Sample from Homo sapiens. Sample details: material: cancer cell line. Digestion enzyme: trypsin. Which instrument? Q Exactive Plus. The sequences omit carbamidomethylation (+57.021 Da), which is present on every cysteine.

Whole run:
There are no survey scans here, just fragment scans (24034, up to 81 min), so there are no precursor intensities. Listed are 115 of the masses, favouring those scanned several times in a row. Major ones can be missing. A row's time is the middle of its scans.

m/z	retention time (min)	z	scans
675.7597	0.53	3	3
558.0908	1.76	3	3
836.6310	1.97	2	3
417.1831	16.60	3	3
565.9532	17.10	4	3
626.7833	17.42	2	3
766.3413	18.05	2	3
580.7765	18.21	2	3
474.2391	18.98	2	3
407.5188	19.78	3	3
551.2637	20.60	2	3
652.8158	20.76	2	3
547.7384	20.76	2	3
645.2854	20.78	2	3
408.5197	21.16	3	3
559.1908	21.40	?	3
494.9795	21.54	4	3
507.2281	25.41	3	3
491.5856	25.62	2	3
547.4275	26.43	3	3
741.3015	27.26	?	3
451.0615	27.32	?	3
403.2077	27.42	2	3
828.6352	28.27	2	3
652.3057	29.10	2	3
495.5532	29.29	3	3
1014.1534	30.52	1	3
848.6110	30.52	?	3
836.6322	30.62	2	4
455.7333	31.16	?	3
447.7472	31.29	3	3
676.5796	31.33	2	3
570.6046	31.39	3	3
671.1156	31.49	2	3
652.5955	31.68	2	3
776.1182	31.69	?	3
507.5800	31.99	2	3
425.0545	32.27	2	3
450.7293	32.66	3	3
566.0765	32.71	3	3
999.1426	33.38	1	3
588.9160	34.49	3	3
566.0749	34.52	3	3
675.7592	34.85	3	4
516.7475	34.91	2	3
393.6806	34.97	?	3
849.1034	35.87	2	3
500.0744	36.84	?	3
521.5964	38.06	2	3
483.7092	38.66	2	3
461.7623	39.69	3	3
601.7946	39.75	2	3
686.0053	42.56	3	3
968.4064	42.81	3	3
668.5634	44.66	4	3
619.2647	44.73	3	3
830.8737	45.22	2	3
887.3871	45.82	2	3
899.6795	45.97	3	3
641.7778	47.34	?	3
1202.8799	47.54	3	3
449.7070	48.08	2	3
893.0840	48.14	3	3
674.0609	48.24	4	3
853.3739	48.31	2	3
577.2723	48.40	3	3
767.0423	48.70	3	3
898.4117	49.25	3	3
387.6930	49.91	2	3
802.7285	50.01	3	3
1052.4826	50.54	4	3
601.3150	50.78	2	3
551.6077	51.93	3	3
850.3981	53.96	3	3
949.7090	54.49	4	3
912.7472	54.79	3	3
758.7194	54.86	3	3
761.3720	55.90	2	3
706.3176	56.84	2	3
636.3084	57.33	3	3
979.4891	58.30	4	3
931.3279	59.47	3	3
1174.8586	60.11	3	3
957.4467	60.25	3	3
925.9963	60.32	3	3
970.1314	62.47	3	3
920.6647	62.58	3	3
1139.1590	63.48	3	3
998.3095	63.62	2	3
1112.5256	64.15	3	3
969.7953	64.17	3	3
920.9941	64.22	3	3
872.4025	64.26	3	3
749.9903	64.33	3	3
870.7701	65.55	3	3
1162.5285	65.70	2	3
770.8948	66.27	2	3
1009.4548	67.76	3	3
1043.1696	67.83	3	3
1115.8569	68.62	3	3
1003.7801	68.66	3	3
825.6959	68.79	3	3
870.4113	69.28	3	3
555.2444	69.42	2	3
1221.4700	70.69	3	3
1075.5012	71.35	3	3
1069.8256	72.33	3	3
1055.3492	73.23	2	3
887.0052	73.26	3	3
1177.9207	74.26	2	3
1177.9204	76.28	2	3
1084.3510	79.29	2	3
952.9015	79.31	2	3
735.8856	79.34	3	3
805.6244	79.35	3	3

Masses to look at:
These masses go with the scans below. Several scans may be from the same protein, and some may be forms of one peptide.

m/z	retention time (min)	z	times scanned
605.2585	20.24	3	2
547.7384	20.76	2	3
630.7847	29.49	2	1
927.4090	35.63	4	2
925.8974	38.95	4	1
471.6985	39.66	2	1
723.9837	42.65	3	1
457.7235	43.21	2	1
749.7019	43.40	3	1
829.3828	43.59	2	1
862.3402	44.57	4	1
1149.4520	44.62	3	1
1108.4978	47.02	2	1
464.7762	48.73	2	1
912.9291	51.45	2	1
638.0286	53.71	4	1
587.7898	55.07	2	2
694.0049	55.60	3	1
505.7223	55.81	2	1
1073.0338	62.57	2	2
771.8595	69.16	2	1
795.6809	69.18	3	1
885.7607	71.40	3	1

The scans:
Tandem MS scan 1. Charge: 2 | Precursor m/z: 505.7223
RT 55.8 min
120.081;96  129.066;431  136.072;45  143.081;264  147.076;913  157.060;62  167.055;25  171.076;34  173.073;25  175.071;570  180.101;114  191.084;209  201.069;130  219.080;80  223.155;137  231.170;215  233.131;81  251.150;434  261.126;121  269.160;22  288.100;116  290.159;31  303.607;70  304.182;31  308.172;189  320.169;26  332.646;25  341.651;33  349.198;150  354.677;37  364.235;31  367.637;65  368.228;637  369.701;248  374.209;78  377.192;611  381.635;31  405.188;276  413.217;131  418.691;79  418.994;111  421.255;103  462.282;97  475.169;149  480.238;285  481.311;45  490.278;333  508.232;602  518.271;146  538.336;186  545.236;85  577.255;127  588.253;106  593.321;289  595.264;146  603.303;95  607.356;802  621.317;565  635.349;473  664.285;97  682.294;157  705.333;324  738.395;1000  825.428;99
Peptide: SSMS[+79.9663]GLHLV
Match probability: 99%
From: Acetyl-CoA carboxylase 1 (ACACA, Q13085)
Fragment matches: 147.08 -> a2; 157.06 -> b2-H2O; 175.07 -> b2; 191.08 -> int. SM-CO; 201.07 -> int. SM-H2O; 219.08 -> int. SM; 223.16 -> int. LH-CO; 231.17 -> y2; 251.15 -> int. LH; 288.10 -> b3-H2O; 304.18 -> y6-H3PO4++; 308.17 -> int. GLH; 341.65 -> b7-H3PO4++; 364.24 -> int. LHL; 368.23 -> y3; 369.70 -> y7-H3PO4++; 381.64 -> b7-H2O++; 413.22 -> y8-H3PO4++; 418.69 -> y7++; 421.26 -> int. GLHL; 475.17 -> int. S[+79.9663]GLH; 481.31 -> y4; 538.34 -> y5; 545.24 -> b6-H3PO4; 607.36 -> y6-H3PO4; 682.29 -> b7-H3PO4; 705.33 -> y6; 738.40 -> y7-H3PO4; 825.43 -> y8-H3PO4

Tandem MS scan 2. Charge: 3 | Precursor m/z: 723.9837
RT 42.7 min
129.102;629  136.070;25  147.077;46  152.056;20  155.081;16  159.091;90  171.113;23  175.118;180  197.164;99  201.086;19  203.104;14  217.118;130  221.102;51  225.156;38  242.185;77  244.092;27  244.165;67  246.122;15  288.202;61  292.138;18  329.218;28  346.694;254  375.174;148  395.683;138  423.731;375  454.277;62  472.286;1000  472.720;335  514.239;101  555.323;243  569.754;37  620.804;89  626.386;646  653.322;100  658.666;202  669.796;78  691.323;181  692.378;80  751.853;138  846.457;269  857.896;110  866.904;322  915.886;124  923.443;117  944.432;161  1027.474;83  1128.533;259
Peptide: KLSSWDQAET[+79.9663]PGHT[+79.9663]PSLR
Match probability: 80%
Other candidates: KLSS[+79.9663]WDQAETPGHT[+79.9663]PSLR - 5%
The site of the modification is ambiguous.
From: Splicing factor 3B subunit 1 (SF3B1, O75533)
Fragment matches, assuming the first: 155.08 -> int. PG; 159.09 -> imm(W); 175.12 -> y1; 201.09 -> int. AE; 225.16 -> b2-NH3; 242.19 -> b2; 244.09 -> int. DQ; 288.20 -> y2; 292.14 -> int. PGH; 329.22 -> b3; 346.69 -> y6-H3PO4++; 395.68 -> y6++; 423.73 -> y8-H3PO4++; 454.28 -> y4-H2O; 472.29 -> y4; 472.72 -> y8++; 514.24 -> b9-H2O++; 555.32 -> y5-H3PO4; 691.32 -> prec-H3PO4+++; 692.38 -> y6-H3PO4; 846.46 -> y8-H3PO4; 915.89 -> y16-H3PO4++; 944.43 -> y8; 1027.47 -> b9-H2O; 1128.53 -> b10-H3PO4

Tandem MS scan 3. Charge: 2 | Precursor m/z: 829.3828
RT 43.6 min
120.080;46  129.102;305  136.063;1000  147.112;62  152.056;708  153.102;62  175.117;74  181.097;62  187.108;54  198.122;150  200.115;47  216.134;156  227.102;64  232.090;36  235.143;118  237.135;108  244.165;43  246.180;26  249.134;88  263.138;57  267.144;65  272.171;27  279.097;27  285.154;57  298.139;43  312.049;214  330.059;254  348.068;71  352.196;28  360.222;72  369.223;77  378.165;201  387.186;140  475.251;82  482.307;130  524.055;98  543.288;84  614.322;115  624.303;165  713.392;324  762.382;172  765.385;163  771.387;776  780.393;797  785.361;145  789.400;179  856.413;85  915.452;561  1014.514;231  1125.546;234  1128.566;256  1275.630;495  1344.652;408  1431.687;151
Peptide: KSS[+79.9663]FNVSDVARPEAA
Match probability: 90%
Other candidates: KS[+79.9663]SFNVSDVARPEAA - 5%
The site of the modification is ambiguous.
From: Rho GTPase-activating protein 45 (ARHGAP45, Q92619)
Fragment matches, assuming the first: 120.08 -> imm(F); 198.12 -> b2-H2O; 216.13 -> b2; 285.15 -> b3-H3PO4; 298.14 -> int. PEA; 387.19 -> y4; 543.29 -> y5; 614.32 -> y6; 713.39 -> y7; 780.39 -> prec-H3PO4++; 915.45 -> y9; 1014.51 -> y10; 1128.57 -> y11; 1275.63 -> y12; 1344.65 -> y13-H3PO4; 1431.69 -> y14-H3PO4

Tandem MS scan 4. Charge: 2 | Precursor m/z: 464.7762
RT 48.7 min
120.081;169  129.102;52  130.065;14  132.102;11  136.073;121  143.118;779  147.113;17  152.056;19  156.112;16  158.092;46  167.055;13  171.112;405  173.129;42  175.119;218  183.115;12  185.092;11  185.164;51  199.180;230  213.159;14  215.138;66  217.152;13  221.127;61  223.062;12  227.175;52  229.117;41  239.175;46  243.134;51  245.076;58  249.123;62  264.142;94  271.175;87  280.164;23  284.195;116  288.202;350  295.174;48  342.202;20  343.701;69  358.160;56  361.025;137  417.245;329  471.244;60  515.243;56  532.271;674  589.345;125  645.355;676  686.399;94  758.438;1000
Peptide: AVLIDELR
Match probability: 99%
From: Serine/threonine-protein phosphatase 2A 65 kDa regulatory subunit A alpha isoform (PPP2R1A, P30153) (or a close relative)
Fragment matches: 143.12 -> a2; 158.09 -> y1-NH3; 171.11 -> b2; 175.12 -> y1; 185.16 -> int. VL-CO; 199.18 -> int. LI-CO; 213.16 -> int. VL; 215.14 -> int. EL-CO; 227.18 -> int. LI; 229.12 -> int. ID; 243.13 -> int. EL; 245.08 -> int. DE; 271.18 -> y2-NH3; 284.20 -> b3; 288.20 -> y2; 342.20 -> int. LID; 358.16 -> int. IDE; 417.25 -> y3; 471.24 -> int. LIDE; 515.24 -> y4-NH3; 532.27 -> y4; 645.36 -> y5; 758.44 -> y6

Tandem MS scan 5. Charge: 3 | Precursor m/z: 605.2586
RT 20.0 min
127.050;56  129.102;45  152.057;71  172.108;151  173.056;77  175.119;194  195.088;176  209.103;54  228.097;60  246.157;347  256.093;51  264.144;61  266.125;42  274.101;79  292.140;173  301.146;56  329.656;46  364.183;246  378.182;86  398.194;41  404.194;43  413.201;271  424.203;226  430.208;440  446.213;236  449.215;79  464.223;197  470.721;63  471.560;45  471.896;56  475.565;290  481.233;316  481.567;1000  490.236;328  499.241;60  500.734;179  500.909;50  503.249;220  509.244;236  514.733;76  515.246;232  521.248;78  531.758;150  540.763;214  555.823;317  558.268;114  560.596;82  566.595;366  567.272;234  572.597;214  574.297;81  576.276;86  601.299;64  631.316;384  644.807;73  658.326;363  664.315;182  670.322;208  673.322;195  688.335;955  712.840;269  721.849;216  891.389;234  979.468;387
Peptide: GDTPGHATPGHGGATSS[+79.9663]AR
Match probability: 60%
Other candidates: GDTPGHATPGHGGATS[+79.9663]SAR - 25%; GDTPGHATPGHGGAT[+79.9663]SSAR - 15%
The site of the modification is ambiguous.
From: Splicing factor 3B subunit 1 (SF3B1, O75533)
Fragment matches, assuming the first: 173.06 -> b2; 175.12 -> y1; 246.16 -> y2; 256.09 -> b3-H2O; 266.13 -> int. GHA; 274.10 -> b3; 292.14 -> int. PGH; 413.20 -> y9-H3PO4++; 464.22 -> int. PGHAT; 490.24 -> y11-H3PO4++; 503.25 -> y5-H3PO4; 514.73 -> b11++; 540.76 -> y12-H3PO4++; 572.60 -> prec-H3PO4+++; 574.30 -> y6-H3PO4; 576.28 -> y13-H3PO4++; 631.32 -> y7-H3PO4; 644.81 -> y14-H3PO4++; 673.32 -> y15-H3PO4++; 688.34 -> y8-H3PO4; 721.85 -> y16-H3PO4++; 891.39 -> b10; 979.47 -> y11-H3PO4

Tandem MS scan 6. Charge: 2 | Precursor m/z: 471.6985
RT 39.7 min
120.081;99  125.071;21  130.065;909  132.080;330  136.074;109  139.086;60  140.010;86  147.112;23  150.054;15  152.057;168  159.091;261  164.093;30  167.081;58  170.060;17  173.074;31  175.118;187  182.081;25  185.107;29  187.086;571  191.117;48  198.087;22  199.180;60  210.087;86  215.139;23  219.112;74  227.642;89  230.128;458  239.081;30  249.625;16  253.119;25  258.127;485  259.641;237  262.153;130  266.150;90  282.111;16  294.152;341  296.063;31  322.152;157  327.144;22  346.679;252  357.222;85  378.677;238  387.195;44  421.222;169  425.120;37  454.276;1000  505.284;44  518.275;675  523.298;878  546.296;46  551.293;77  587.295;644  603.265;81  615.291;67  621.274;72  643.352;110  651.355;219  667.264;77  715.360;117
Peptide: AWS[+79.9663]PVM[+15.9949]R
Match probability: 99%
From: Rho GTPase-activating protein 45 (ARHGAP45, Q92619)
Fragment matches: 159.09 -> imm(W); 175.12 -> y1; 227.64 -> y4-CH4SO++; 230.13 -> a2; 258.13 -> b2; 259.64 -> y4++; 294.15 -> y5-H3PO4++; 322.15 -> y2; 327.14 -> b3-H3PO4; 357.22 -> y3-CH4SO; 387.20 -> y6-H3PO4++; 421.22 -> y3; 425.12 -> b3; 454.28 -> y4-CH4SO; 518.28 -> y4; 587.30 -> y5-H3PO4; 621.27 -> y5-CH4SO; 667.26 -> y5-H2O

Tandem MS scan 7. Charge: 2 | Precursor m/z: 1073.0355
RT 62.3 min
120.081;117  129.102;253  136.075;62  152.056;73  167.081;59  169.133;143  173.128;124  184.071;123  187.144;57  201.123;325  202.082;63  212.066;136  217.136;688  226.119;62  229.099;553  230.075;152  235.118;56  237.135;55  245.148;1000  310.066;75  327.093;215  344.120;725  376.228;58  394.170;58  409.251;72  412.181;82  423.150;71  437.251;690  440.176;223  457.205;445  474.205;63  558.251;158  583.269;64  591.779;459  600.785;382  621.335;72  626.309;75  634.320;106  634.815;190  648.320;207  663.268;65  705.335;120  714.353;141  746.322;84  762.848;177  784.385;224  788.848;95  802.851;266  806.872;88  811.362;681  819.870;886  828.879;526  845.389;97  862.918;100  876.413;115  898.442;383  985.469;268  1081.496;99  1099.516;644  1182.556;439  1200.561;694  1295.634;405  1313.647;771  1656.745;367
Peptide: SIVHPSYNSNTLNNDIMLI
Match probability: 99%
From: Serine protease 1 (PRSS1, P00760, Bos taurus), a common contaminant
Fragment matches: 136.08 -> imm(Y); 173.13 -> a2; 184.07 -> int. NS-H2O; 201.12 -> b2; 202.08 -> int. NS; 230.08 -> int. ND; 235.12 -> int. HP; 237.14 -> int. VH; 344.12 -> int. NND; 376.23 -> y3; 437.25 -> b4; 457.21 -> int. LNND; 474.21 -> int. NDIM; 591.78 -> b11-H2O++; 600.79 -> b11++; 621.34 -> b6; 648.32 -> b12-H2O++; 663.27 -> int. PSYNSN; 705.34 -> b13-H2O++; 714.35 -> b13++; 762.85 -> b14-NH3++; 819.87 -> b15-H2O++; 828.88 -> b15++; 876.41 -> b16-H2O++; 898.44 -> b8; 985.47 -> b9; 1081.50 -> b10-H2O; 1099.52 -> b10; 1182.56 -> b11-H2O; 1200.56 -> b11; 1295.63 -> b12-H2O; 1313.65 -> b12; 1656.75 -> b15

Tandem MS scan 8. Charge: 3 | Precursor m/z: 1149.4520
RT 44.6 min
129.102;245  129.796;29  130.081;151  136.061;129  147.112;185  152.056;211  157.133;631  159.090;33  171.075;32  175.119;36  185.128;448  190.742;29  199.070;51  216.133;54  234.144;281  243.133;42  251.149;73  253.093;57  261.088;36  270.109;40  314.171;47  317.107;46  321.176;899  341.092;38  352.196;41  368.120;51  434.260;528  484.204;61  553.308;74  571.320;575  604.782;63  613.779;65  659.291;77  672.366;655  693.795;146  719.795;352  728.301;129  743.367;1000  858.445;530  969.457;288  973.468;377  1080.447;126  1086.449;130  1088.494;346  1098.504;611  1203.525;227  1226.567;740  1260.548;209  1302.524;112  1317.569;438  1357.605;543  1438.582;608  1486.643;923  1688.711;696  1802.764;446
Peptide: ALESEGRPEEQMESDNCS[+79.9663]GGDDDWTHLSSK
Match probability: 98%
From: Sequestosome-1 (SQSTM1, Q13501)
Fragment matches: 129.10 -> y1-H2O; 147.11 -> y1; 157.13 -> a2; 159.09 -> imm(W); 185.13 -> b2; 216.13 -> y2-H2O; 234.14 -> y2; 243.13 -> int. LE; 251.15 -> int. HL; 261.09 -> int. ME; 314.17 -> b3; 317.11 -> int. SDN; 321.18 -> y3; 352.20 -> int. THL; 434.26 -> y4; 484.20 -> int. PEEQ; 553.31 -> y5-H2O; 571.32 -> y5; 604.78 -> b11-H2O++; 613.78 -> b11++; 659.29 -> y12++; 672.37 -> y6; 693.80 -> y13-H3PO4++; 743.37 -> b7; 858.45 -> y7; 969.46 -> b9; 973.47 -> y8; 1088.49 -> y9; 1098.50 -> b10; 1203.53 -> y10; 1226.57 -> b11; 1260.55 -> y11; 1317.57 -> y12; 1357.61 -> b12; 1486.64 -> b13; 1688.71 -> b15; 1802.76 -> b16

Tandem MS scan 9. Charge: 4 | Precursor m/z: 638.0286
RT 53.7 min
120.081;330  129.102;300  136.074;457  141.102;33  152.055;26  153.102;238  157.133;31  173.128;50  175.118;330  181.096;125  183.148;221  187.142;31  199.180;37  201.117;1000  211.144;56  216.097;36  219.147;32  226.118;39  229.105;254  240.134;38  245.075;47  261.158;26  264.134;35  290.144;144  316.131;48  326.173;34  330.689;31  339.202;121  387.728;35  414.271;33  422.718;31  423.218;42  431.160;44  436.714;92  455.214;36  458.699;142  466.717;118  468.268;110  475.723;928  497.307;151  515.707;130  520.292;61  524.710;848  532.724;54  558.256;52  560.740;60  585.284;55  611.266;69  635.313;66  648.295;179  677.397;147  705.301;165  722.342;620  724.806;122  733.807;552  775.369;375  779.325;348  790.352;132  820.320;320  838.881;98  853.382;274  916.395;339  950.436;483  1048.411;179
Peptide: KLTAT[+79.9663]PT[+79.9663]PLGGMTGFHMQTEDR
Match probability: 98%
From: Splicing factor 3B subunit 1 (SF3B1, O75533)
Fragment matches: 120.08 -> imm(F); 175.12 -> y1; 290.14 -> y2; 414.27 -> b4; 436.71 -> b8-H3PO4++; 458.70 -> y7++; 497.31 -> b5-H3PO4; 560.74 -> y9++; 611.27 -> y10++; 648.30 -> y5; 705.30 -> y12++; 724.81 -> y13-H2O++; 733.81 -> y13++; 775.37 -> b7-H3PO4; 779.33 -> y6; 790.35 -> y14++; 838.88 -> y15++; 916.40 -> y7

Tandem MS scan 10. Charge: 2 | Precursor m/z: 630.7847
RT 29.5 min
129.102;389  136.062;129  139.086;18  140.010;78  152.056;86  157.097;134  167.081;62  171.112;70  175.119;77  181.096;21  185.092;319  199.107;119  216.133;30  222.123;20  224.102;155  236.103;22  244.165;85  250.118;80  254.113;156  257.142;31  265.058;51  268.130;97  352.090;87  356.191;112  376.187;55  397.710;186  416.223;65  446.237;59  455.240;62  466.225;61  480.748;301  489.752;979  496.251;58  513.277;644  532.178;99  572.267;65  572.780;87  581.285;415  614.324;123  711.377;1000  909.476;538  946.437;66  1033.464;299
Peptide: SPS[+79.9663]PTPTPGPSR
Match probability: 95%
From: Histone H3-like centromeric protein A (CENPA, P49450)
Fragment matches: 157.10 -> a2; 167.08 -> b2-H2O; 171.11 -> int. PT-CO; 175.12 -> y1; 181.10 -> int. PT-H2O; 185.09 -> b2; 199.11 -> int. PT; 254.11 -> b3-H3PO4; 265.06 -> int. PS[+79.9663]; 352.09 -> b3; 356.19 -> y7++; 397.71 -> y8-H2O++; 416.22 -> y4; 446.24 -> y9-H2O++; 455.24 -> y9++; 489.75 -> y10-H3PO4++; 496.25 -> y5-NH3; 513.28 -> y5; 532.18 -> b5-H2O; 614.32 -> y6; 711.38 -> y7; 909.48 -> y9

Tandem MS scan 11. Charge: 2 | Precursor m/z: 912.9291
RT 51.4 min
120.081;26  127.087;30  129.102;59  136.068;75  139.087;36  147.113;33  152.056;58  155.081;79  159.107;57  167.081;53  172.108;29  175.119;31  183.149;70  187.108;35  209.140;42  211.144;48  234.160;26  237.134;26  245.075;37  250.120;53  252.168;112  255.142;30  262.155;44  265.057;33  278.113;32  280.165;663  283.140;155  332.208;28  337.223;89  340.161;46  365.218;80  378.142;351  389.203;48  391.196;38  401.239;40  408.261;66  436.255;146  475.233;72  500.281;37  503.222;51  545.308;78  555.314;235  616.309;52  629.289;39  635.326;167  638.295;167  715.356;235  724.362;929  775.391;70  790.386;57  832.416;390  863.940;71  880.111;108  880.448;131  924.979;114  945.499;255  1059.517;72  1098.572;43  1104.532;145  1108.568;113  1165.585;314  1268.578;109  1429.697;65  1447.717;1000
Peptide: S[+79.9663]PIPGQGYLGTERPSSV
Match probability: 99%
From: Nuclear receptor corepressor 1 (NCOR1, O75376)
Fragment matches: 127.09 -> int. PG-CO; 155.08 -> int. PG; 167.08 -> b2-H3PO4; 183.15 -> int. PI-CO; 187.11 -> y2-H2O; 211.14 -> int. PI; 265.06 -> b2; 280.17 -> b3-H3PO4; 283.14 -> int. PGQ; 340.16 -> int. PGQG; 365.22 -> int. PIPG; 378.14 -> b3; 389.20 -> y4; 391.20 -> int. GYLG; 503.22 -> int. PGQGY; 545.31 -> y5; 616.31 -> int. PGQGYL; 715.36 -> y14-H2O++; 724.36 -> y14++; 775.39 -> y7; 832.42 -> y8; 863.94 -> prec-H3PO4++; 945.50 -> y9; 1108.57 -> y10; 1165.59 -> y11; 1429.70 -> y14-H2O; 1447.72 -> y14

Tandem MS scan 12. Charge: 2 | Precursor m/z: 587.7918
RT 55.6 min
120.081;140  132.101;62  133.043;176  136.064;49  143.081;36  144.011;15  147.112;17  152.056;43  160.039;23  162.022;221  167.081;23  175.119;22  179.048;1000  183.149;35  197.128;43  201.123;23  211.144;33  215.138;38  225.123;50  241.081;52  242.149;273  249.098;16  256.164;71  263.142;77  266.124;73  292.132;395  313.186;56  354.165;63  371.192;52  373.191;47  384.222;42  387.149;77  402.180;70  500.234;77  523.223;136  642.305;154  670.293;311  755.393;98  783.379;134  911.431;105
Peptide: AALQEELQLC
Match probability: 99%
From: Fatty acid synthase (FASN, P49327)
Fragment matches: 133.04 -> imm(C(cam)); 143.08 -> b2; 179.05 -> y1; 242.15 -> int. LQ; 256.16 -> b3; 292.13 -> y2; 313.19 -> int. ALQ; 371.19 -> int. LQE; 384.22 -> b4; 387.15 -> int. QEE; 402.18 -> y3-H2O; 500.23 -> int. LQEE; 642.31 -> b6; 755.39 -> b7

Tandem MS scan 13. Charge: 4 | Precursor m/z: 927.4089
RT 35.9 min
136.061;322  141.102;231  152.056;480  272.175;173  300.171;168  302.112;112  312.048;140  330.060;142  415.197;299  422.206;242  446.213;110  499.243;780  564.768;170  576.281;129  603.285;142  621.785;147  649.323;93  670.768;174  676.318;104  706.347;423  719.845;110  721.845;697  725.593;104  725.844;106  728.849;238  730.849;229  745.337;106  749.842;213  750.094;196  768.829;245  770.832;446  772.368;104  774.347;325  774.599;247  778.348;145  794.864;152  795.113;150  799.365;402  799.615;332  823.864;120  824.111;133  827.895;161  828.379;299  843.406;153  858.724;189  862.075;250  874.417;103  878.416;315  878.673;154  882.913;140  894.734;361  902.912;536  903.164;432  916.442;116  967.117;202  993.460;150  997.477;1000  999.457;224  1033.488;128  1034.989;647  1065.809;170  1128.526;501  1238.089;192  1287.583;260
Peptide: IWDPTPSHTPAGAAT[+79.9663]PGRGDTPGHAT[+79.9663]PGHGGATSSAR
Match probability: 35%
Other candidates: IWDPTPSHTPAGAATPGRGDT[+79.9663]PGHAT[+79.9663]PGHGGATSSAR - 20%; IWDPTPSHT[+79.9663]PAGAATPGRGDTPGHAT[+79.9663]PGHGGATSSAR - 15%; IWDPT[+79.9663]PSHTPAGAATPGRGDTPGHAT[+79.9663]PGHGGATSSAR - 15%
The site of the modification is ambiguous.
From: Splicing factor 3B subunit 1 (SF3B1, O75533), if the peptide is right
Fragment matches, assuming the first: 272.18 -> a2; 300.17 -> b2; 302.11 -> int. WD; 415.20 -> b3; 422.21 -> y9++; 499.24 -> y11++; 576.28 -> y13-H3PO4++; 649.32 -> y7; 706.35 -> y8; 721.85 -> y16-H3PO4++; 770.83 -> y16++; 772.37 -> y17-H3PO4++; 774.35 -> b23+++; 823.86 -> y34++++; 824.11 -> y34++++ isotope; 843.41 -> y9; 902.91 -> prec-H3PO4++++; 903.16 -> prec-H3PO4++++ isotope; 997.48 -> y11; 1034.99 -> b21-H3PO4++; 1287.58 -> y28-H3PO4++

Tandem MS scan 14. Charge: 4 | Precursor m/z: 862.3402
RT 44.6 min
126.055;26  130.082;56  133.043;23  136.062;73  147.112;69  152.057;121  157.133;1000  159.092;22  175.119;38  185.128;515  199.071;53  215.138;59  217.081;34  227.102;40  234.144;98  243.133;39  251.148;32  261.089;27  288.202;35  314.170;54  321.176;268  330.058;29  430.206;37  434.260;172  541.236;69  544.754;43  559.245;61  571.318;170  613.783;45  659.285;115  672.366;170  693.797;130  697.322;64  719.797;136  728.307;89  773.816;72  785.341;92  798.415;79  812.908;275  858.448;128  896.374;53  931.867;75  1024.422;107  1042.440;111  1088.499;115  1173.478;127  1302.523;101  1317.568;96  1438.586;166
The same neutral mass as scan 8, at another charge and at about the same time. Shared peaks include scan 8's y3, y4, y5, y6, y7, y9, y12 and y12++.
Peptide: ALESEGRPEEQMESDNCS[+79.9663]GGDDDWTHLSSK
Match probability: 95%
Other candidates: ALESEGRPEEQMES[+79.9663]DNCSGGDDDWTHLSSK - 5%
The site of the modification is ambiguous.
From: Sequestosome-1 (SQSTM1, Q13501)
Fragment matches, assuming the first: 133.04 -> imm(C(cam)); 147.11 -> y1; 157.13 -> a2; 159.09 -> imm(W); 185.13 -> b2; 199.07 -> int. ES-H2O; 215.14 -> int. LE-CO; 217.08 -> int. ES; 227.10 -> int. PE; 234.14 -> y2; 243.13 -> int. LE; 251.15 -> int. HL; 261.09 -> int. ME; 314.17 -> b3; 321.18 -> y3; 430.21 -> int. SEGR; 434.26 -> y4; 544.75 -> y9++; 571.32 -> y5; 613.78 -> b11++; 659.29 -> y12++; 672.37 -> y6; 693.80 -> y13-H3PO4++; 773.82 -> y14-H3PO4++; 858.45 -> y7; 931.87 -> y17-H3PO4++; 1088.50 -> y9; 1317.57 -> y12

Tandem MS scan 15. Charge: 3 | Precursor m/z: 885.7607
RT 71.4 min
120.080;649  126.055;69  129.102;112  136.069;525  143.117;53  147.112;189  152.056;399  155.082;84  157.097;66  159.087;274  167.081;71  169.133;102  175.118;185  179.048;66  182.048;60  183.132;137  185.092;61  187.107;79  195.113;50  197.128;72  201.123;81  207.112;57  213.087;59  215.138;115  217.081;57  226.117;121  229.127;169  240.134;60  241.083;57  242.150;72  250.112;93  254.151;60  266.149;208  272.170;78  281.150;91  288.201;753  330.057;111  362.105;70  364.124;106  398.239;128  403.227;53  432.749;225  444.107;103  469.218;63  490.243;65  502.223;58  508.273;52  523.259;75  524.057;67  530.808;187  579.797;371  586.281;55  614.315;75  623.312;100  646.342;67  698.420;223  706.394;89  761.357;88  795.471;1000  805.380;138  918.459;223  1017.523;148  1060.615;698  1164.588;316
Peptide: IDTTSSASWVAGSFSPVS[+79.9663]PPVVDLR
Match probability: 90%
From: Inhibitor of Bruton tyrosine kinase (IBTK, Q9P2D0)
Fragment matches: 120.08 -> imm(F); 157.10 -> int. SP-CO; 167.08 -> int. SP-H2O; 169.13 -> int. PV-CO; 175.12 -> y1; 185.09 -> int. SP; 195.11 -> int. PP; 197.13 -> int. PV; 201.12 -> a2; 217.08 -> int. DT; 288.20 -> y2; 364.12 -> int. PVS[+79.9663]; 398.24 -> y7++; 403.23 -> y3; 432.75 -> y8-H3PO4++; 508.27 -> int. PPVVD; 530.81 -> y10-H3PO4++; 579.80 -> y10++; 614.32 -> y11-H2O++; 623.31 -> y11++; 698.42 -> y6; 795.47 -> y7; 1060.62 -> y10-H3PO4

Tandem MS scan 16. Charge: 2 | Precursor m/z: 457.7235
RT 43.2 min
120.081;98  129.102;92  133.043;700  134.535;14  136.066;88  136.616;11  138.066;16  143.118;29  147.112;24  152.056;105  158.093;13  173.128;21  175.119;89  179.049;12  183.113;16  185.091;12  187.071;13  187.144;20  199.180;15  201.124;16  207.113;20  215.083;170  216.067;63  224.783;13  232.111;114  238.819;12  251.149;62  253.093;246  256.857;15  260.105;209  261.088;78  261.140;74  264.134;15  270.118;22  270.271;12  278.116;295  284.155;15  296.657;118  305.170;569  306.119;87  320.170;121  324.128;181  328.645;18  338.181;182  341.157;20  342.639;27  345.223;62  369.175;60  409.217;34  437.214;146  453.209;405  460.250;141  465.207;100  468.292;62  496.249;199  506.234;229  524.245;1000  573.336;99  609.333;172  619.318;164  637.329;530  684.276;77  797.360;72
Peptide: SLHDALCV
Match probability: 75%
Other candidates: SIHDALCV - 25%
These differ only by I and L, which have the same mass.
From: T-complex protein 1 subunit beta (CCT2, P78371) (or a close relative)
Fragment matches, assuming the first: 133.04 -> imm(C(cam)); 173.13 -> a2; 183.11 -> b2-H2O; 201.12 -> b2; 260.11 -> y2-H2O; 278.12 -> y2; 320.17 -> b3-H2O; 324.13 -> int. HDA; 338.18 -> b3; 437.21 -> int. LHDA; 453.21 -> b4; 496.25 -> a5; 506.23 -> b5-H2O; 524.25 -> b5; 609.33 -> a6; 619.32 -> b6-H2O; 637.33 -> b6; 797.36 -> b7

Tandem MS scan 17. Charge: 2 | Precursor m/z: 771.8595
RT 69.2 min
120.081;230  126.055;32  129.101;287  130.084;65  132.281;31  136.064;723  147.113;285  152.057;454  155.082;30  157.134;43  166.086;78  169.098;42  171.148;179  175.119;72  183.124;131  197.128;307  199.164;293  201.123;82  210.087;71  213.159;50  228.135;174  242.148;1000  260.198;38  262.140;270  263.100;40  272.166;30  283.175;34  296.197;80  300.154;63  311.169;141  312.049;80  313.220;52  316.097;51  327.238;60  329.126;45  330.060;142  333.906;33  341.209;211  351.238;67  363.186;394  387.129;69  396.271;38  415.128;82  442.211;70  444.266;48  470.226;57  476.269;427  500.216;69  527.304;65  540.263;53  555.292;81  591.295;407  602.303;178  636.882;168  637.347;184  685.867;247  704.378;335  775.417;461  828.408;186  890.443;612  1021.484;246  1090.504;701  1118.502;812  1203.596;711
Peptide: GALLS[+79.9663]MDALDLTDK
Match probability: 99%
From: Apoptosis-associated speck-like protein containing a CARD (PYCARD, Q9ULZ3)
Fragment matches: 129.10 -> y1-H2O; 130.08 -> y1-NH3; 147.11 -> y1; 242.15 -> b3; 262.14 -> y2; 300.15 -> int. DAL; 363.19 -> y3; 476.27 -> y4; 555.29 -> b6-H3PO4; 591.30 -> y5; 602.30 -> y11-H3PO4++; 704.38 -> y6; 775.42 -> y7; 890.44 -> y8; 1021.48 -> y9; 1090.50 -> y10-H3PO4; 1203.60 -> y11-H3PO4

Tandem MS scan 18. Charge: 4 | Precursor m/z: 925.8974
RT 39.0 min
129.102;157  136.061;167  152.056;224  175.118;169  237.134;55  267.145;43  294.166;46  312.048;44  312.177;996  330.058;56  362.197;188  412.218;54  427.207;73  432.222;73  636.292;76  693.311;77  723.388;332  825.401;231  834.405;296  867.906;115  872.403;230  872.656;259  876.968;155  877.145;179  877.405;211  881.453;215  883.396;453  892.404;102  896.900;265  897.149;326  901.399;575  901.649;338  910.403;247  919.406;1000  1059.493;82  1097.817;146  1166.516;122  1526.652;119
Peptide: KS[+79.9663]SFNVSDVARPEAAGS[+79.9663]PPEEGGCTEGTPAKDHR
Match probability: 30%
Other candidates: KSS[+79.9663]FNVSDVARPEAAGS[+79.9663]PPEEGGCTEGTPAKDHR - 30%; KSSFNVS[+79.9663]DVARPEAAGS[+79.9663]PPEEGGCTEGTPAKDHR - 25%
The site of the modification is ambiguous.
From: Rho GTPase-activating protein 45 (ARHGAP45, Q92619)
Fragment matches, assuming the first: 175.12 -> y1; 294.17 -> y2-H2O; 312.18 -> y2; 362.20 -> y6++; 412.22 -> int. PAKD; 427.21 -> y3; 432.22 -> b4-H3PO4; 636.29 -> b11++; 693.31 -> y13++; 723.39 -> y6; 881.45 -> y8; 883.40 -> b17-H3PO4++; 901.40 -> prec-H3PO4++++; 901.65 -> prec-H3PO4++++ isotope; 910.40 -> y17-H2O++; 919.41 -> y17++; 1166.52 -> b23-H3PO4++

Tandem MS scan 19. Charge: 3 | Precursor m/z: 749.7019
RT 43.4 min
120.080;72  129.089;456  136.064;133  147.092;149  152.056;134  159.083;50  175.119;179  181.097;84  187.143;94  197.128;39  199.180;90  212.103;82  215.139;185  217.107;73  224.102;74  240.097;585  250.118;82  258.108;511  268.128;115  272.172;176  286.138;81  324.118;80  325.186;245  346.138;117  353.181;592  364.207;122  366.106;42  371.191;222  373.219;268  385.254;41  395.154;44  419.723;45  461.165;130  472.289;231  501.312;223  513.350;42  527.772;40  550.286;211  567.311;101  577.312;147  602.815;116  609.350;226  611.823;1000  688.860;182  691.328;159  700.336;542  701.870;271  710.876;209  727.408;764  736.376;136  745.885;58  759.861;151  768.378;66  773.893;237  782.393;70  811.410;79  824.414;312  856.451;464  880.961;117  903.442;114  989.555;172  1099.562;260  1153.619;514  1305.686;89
Peptide: EQLLTGSPTS[+79.9663]PTVEPEKPTR
Match probability: 98%
From: (E3-independent) E2 ubiquitin-conjugating enzyme (UBE2O, Q9C0C9)
Fragment matches: 175.12 -> y1; 187.14 -> int. LT-CO; 197.13 -> int. LT-H2O; 215.14 -> int. LT; 240.10 -> b2-H2O; 258.11 -> b2; 268.13 -> int. SPT-H2O; 286.14 -> int. SPT; 353.18 -> b3-H2O; 364.21 -> y6++; 366.11 -> int. PTS[+79.9663]; 371.19 -> b3; 373.22 -> y3; 419.72 -> y7-H2O++; 501.31 -> y4; 567.31 -> b5-H2O; 577.31 -> y10++; 611.82 -> y11-H3PO4++; 710.88 -> y13-H3PO4++; 727.41 -> y6; 759.86 -> y13++; 856.45 -> y7; 1153.62 -> y10

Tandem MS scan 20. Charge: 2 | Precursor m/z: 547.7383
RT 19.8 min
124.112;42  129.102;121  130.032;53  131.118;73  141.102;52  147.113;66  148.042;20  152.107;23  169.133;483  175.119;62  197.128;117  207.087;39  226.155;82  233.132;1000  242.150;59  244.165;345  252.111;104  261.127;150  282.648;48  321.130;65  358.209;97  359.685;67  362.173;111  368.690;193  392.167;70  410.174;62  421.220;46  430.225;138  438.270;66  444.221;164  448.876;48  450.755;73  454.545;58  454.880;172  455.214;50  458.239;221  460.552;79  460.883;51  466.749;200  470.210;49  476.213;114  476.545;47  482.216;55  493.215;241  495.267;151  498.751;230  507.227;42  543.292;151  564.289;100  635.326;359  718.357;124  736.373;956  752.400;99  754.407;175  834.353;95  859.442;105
Peptide: M[+15.9949]ITAS[+79.9663]HNPK
Match probability: 99%
From: Phosphopentomutase (PGM2, Q96G03)
Fragment matches: 129.10 -> y1-H2O; 147.11 -> y1; 197.13 -> b2-CH4SO; 226.16 -> y2-H2O; 233.13 -> a2; 244.17 -> y2; 252.11 -> int. HN; 261.13 -> b2; 282.65 -> y5-H3PO4++; 358.21 -> y3; 362.17 -> b3; 368.69 -> y7-H3PO4++; 495.27 -> y4; 498.75 -> prec-H3PO4++; 564.29 -> y5-H3PO4; 635.33 -> y6-H3PO4; 736.37 -> y7-H3PO4; 834.35 -> y7

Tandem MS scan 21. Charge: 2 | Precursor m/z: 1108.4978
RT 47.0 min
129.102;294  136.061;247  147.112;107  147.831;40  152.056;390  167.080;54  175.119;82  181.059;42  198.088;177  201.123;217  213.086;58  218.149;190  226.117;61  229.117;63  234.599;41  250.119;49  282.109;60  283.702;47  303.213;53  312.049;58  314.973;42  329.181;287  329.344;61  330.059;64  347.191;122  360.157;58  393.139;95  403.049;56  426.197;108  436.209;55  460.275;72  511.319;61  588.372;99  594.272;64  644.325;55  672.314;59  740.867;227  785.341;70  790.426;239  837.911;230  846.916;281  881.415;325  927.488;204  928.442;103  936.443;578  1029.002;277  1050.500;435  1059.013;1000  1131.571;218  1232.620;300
Peptide: DLQS[+79.9663]PDFTTGFHSDKIEAK
Match probability: 98%
From: Inhibitor of Bruton tyrosine kinase (IBTK, Q9P2D0)
Fragment matches: 129.10 -> y1-H2O; 147.11 -> y1; 201.12 -> a2; 213.09 -> int. PD; 218.15 -> y2; 229.12 -> b2; 329.18 -> a3; 347.19 -> y3; 360.16 -> int. PDF; 426.20 -> b4-H3PO4; 460.28 -> y4; 588.37 -> y5; 740.87 -> y13++; 785.34 -> b7-H3PO4; 790.43 -> y7; 837.91 -> y15-H2O++; 846.92 -> y15++; 881.42 -> y16-H3PO4++; 927.49 -> y8; 1131.57 -> y10; 1232.62 -> y11

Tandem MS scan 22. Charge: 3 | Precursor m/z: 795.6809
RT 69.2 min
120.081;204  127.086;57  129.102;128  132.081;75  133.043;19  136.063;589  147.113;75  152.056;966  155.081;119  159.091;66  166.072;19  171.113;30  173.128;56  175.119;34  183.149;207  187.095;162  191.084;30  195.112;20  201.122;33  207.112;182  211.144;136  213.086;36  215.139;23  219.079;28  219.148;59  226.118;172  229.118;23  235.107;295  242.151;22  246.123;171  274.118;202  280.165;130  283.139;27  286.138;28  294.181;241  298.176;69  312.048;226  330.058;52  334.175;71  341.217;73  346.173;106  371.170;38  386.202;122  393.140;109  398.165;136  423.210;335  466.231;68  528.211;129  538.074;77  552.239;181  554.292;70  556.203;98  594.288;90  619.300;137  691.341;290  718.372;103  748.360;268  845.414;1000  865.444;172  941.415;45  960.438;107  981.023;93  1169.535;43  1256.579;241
Peptide: SWPLS[+79.9663]ISDSDSGLDPGPGAGDFK
Match probability: 35%
Other candidates: SWPLSISDSDS[+79.9663]GLDPGPGAGDFK - 20%; SWPLSIS[+79.9663]DSDSGLDPGPGAGDFK - 15%; SWPLSISDS[+79.9663]DSGLDPGPGAGDFK - 15%
The site of the modification is ambiguous.
From: Rho GTPase-activating protein 45 (ARHGAP45, Q92619)
Fragment matches, assuming the first: 120.08 -> imm(F); 129.10 -> y1-H2O; 147.11 -> y1; 159.09 -> imm(W); 226.12 -> int. PGA; 246.12 -> a2; 274.12 -> b2; 283.14 -> int. GPGA; 286.14 -> int. GLD; 294.18 -> y2; 346.17 -> y7++; 371.17 -> b3; 398.17 -> int. PGAGD; 423.21 -> y9++; 466.23 -> y4; 594.29 -> y6; 691.34 -> y7; 748.36 -> y8; 845.41 -> y9; 960.44 -> y10

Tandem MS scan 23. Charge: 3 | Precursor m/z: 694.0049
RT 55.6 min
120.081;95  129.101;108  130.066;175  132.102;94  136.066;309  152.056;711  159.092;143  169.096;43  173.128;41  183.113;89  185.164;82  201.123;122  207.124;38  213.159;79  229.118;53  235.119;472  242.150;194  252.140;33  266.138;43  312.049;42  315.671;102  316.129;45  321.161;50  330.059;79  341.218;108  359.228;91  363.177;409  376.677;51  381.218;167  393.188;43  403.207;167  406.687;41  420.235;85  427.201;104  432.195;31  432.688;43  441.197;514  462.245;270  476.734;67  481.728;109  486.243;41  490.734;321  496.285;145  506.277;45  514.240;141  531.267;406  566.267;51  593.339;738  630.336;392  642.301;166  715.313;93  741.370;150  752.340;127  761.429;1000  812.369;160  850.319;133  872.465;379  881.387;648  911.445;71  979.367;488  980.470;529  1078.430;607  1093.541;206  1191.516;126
Peptide: S[+79.9663]PNREWEVLQPAPHQVI
Match probability: 99%
From: Nuclear receptor corepressor 1 (NCOR1, O75376)
Fragment matches: 132.10 -> y1; 159.09 -> imm(W); 169.10 -> int. PA; 201.12 -> int. EV-CO; 207.12 -> int. PH-CO; 213.16 -> y2-H2O; 229.12 -> int. EV; 235.12 -> int. PH; 242.15 -> int. LQ; 316.13 -> int. EW; 341.22 -> y3-H2O; 359.23 -> y3; 363.18 -> int. PHQ; 376.68 -> b6-H3PO4++; 381.22 -> y7++; 403.21 -> int. PAPH; 441.20 -> b7-H3PO4++; 462.25 -> int. PHQV; 490.73 -> b8-H3PO4++; 496.29 -> y4; 531.27 -> int. PAPHQ; 566.27 -> b5-H3PO4; 593.34 -> y5; 630.34 -> int. PAPHQV; 752.34 -> b6-H3PO4; 761.43 -> y7; 812.37 -> int. PNREWE; 850.32 -> b6; 872.47 -> y8-NH3; 881.39 -> b7-H3PO4; 979.37 -> b7; 1078.43 -> b8; 1093.54 -> b9-H3PO4; 1191.52 -> b9

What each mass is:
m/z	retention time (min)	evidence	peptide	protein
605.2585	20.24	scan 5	GDTPGHATPGHGGATSS[+79.9663]AR (site uncertain)	SF3B1
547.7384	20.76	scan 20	M[+15.9949]ITAS[+79.9663]HNPK	PGM2
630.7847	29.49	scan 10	SPS[+79.9663]PTPTPGPSR	CENPA
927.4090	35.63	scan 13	IWDPTPSHTPAGAAT[+79.9663]PGRGDTPGHAT[+79.9663]PGHGGATSSAR (only a guess)	SF3B1, if the peptide is right
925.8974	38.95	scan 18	KS[+79.9663]SFNVSDVARPEAAGS[+79.9663]PPEEGGCTEGTPAKDHR (site uncertain)	ARHGAP45
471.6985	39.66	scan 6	AWS[+79.9663]PVM[+15.9949]R	ARHGAP45
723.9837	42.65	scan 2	KLSSWDQAET[+79.9663]PGHT[+79.9663]PSLR (site uncertain)	SF3B1
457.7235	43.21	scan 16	SLHDALCV (I or L uncertain)	CCT2 (or a close relative)
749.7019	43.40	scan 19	EQLLTGSPTS[+79.9663]PTVEPEKPTR	UBE2O
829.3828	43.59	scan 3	KSS[+79.9663]FNVSDVARPEAA (site uncertain)	ARHGAP45
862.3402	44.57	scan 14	ALESEGRPEEQMESDNCS[+79.9663]GGDDDWTHLSSK (site uncertain)	SQSTM1
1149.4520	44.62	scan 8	ALESEGRPEEQMESDNCS[+79.9663]GGDDDWTHLSSK	SQSTM1
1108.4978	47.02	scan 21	DLQS[+79.9663]PDFTTGFHSDKIEAK	IBTK
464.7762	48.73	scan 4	AVLIDELR	PPP2R1A (or a close relative)
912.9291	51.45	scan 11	S[+79.9663]PIPGQGYLGTERPSSV	NCOR1
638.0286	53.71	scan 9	KLTAT[+79.9663]PT[+79.9663]PLGGMTGFHMQTEDR	SF3B1
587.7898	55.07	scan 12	AALQEELQLC	FASN
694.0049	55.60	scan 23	S[+79.9663]PNREWEVLQPAPHQVI	NCOR1
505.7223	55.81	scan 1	SSMS[+79.9663]GLHLV	ACACA
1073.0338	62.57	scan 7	SIVHPSYNSNTLNNDIMLI	PRSS1 of Bos taurus, a contaminant
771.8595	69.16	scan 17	GALLS[+79.9663]MDALDLTDK	PYCARD
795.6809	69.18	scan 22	SWPLS[+79.9663]ISDSDSGLDPGPGAGDFK (site uncertain)	ARHGAP45
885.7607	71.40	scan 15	IDTTSSASWVAGSFSPVS[+79.9663]PPVVDLR	IBTK

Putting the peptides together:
- Scans 2, 5 and 9: 3 peptides of Splicing factor 3B subunit 1 (SF3B1, O75533). These scans cover residues 214-231, 271-289 and 430-451 of its 1304 residues. Scan 13 may belong here too.
- Scans 3, 6, 18 and 22: 4 peptides of Rho GTPase-activating protein 45 (ARHGAP45, Q92619). These scans cover residues 567-573, 576-609 and 619-641 of its 1136 residues.
- Scans 11 and 23: 2 peptides of Nuclear receptor corepressor 1 (NCOR1, O75376). These scans cover residues 999-1015 and 2337-2353 of its 2440 residues.
- Scans 15 and 21: 2 peptides of Inhibitor of Bruton tyrosine kinase (IBTK, Q9P2D0). These scans cover residues 1042-1060 and 1099-1123 of its 1353 residues.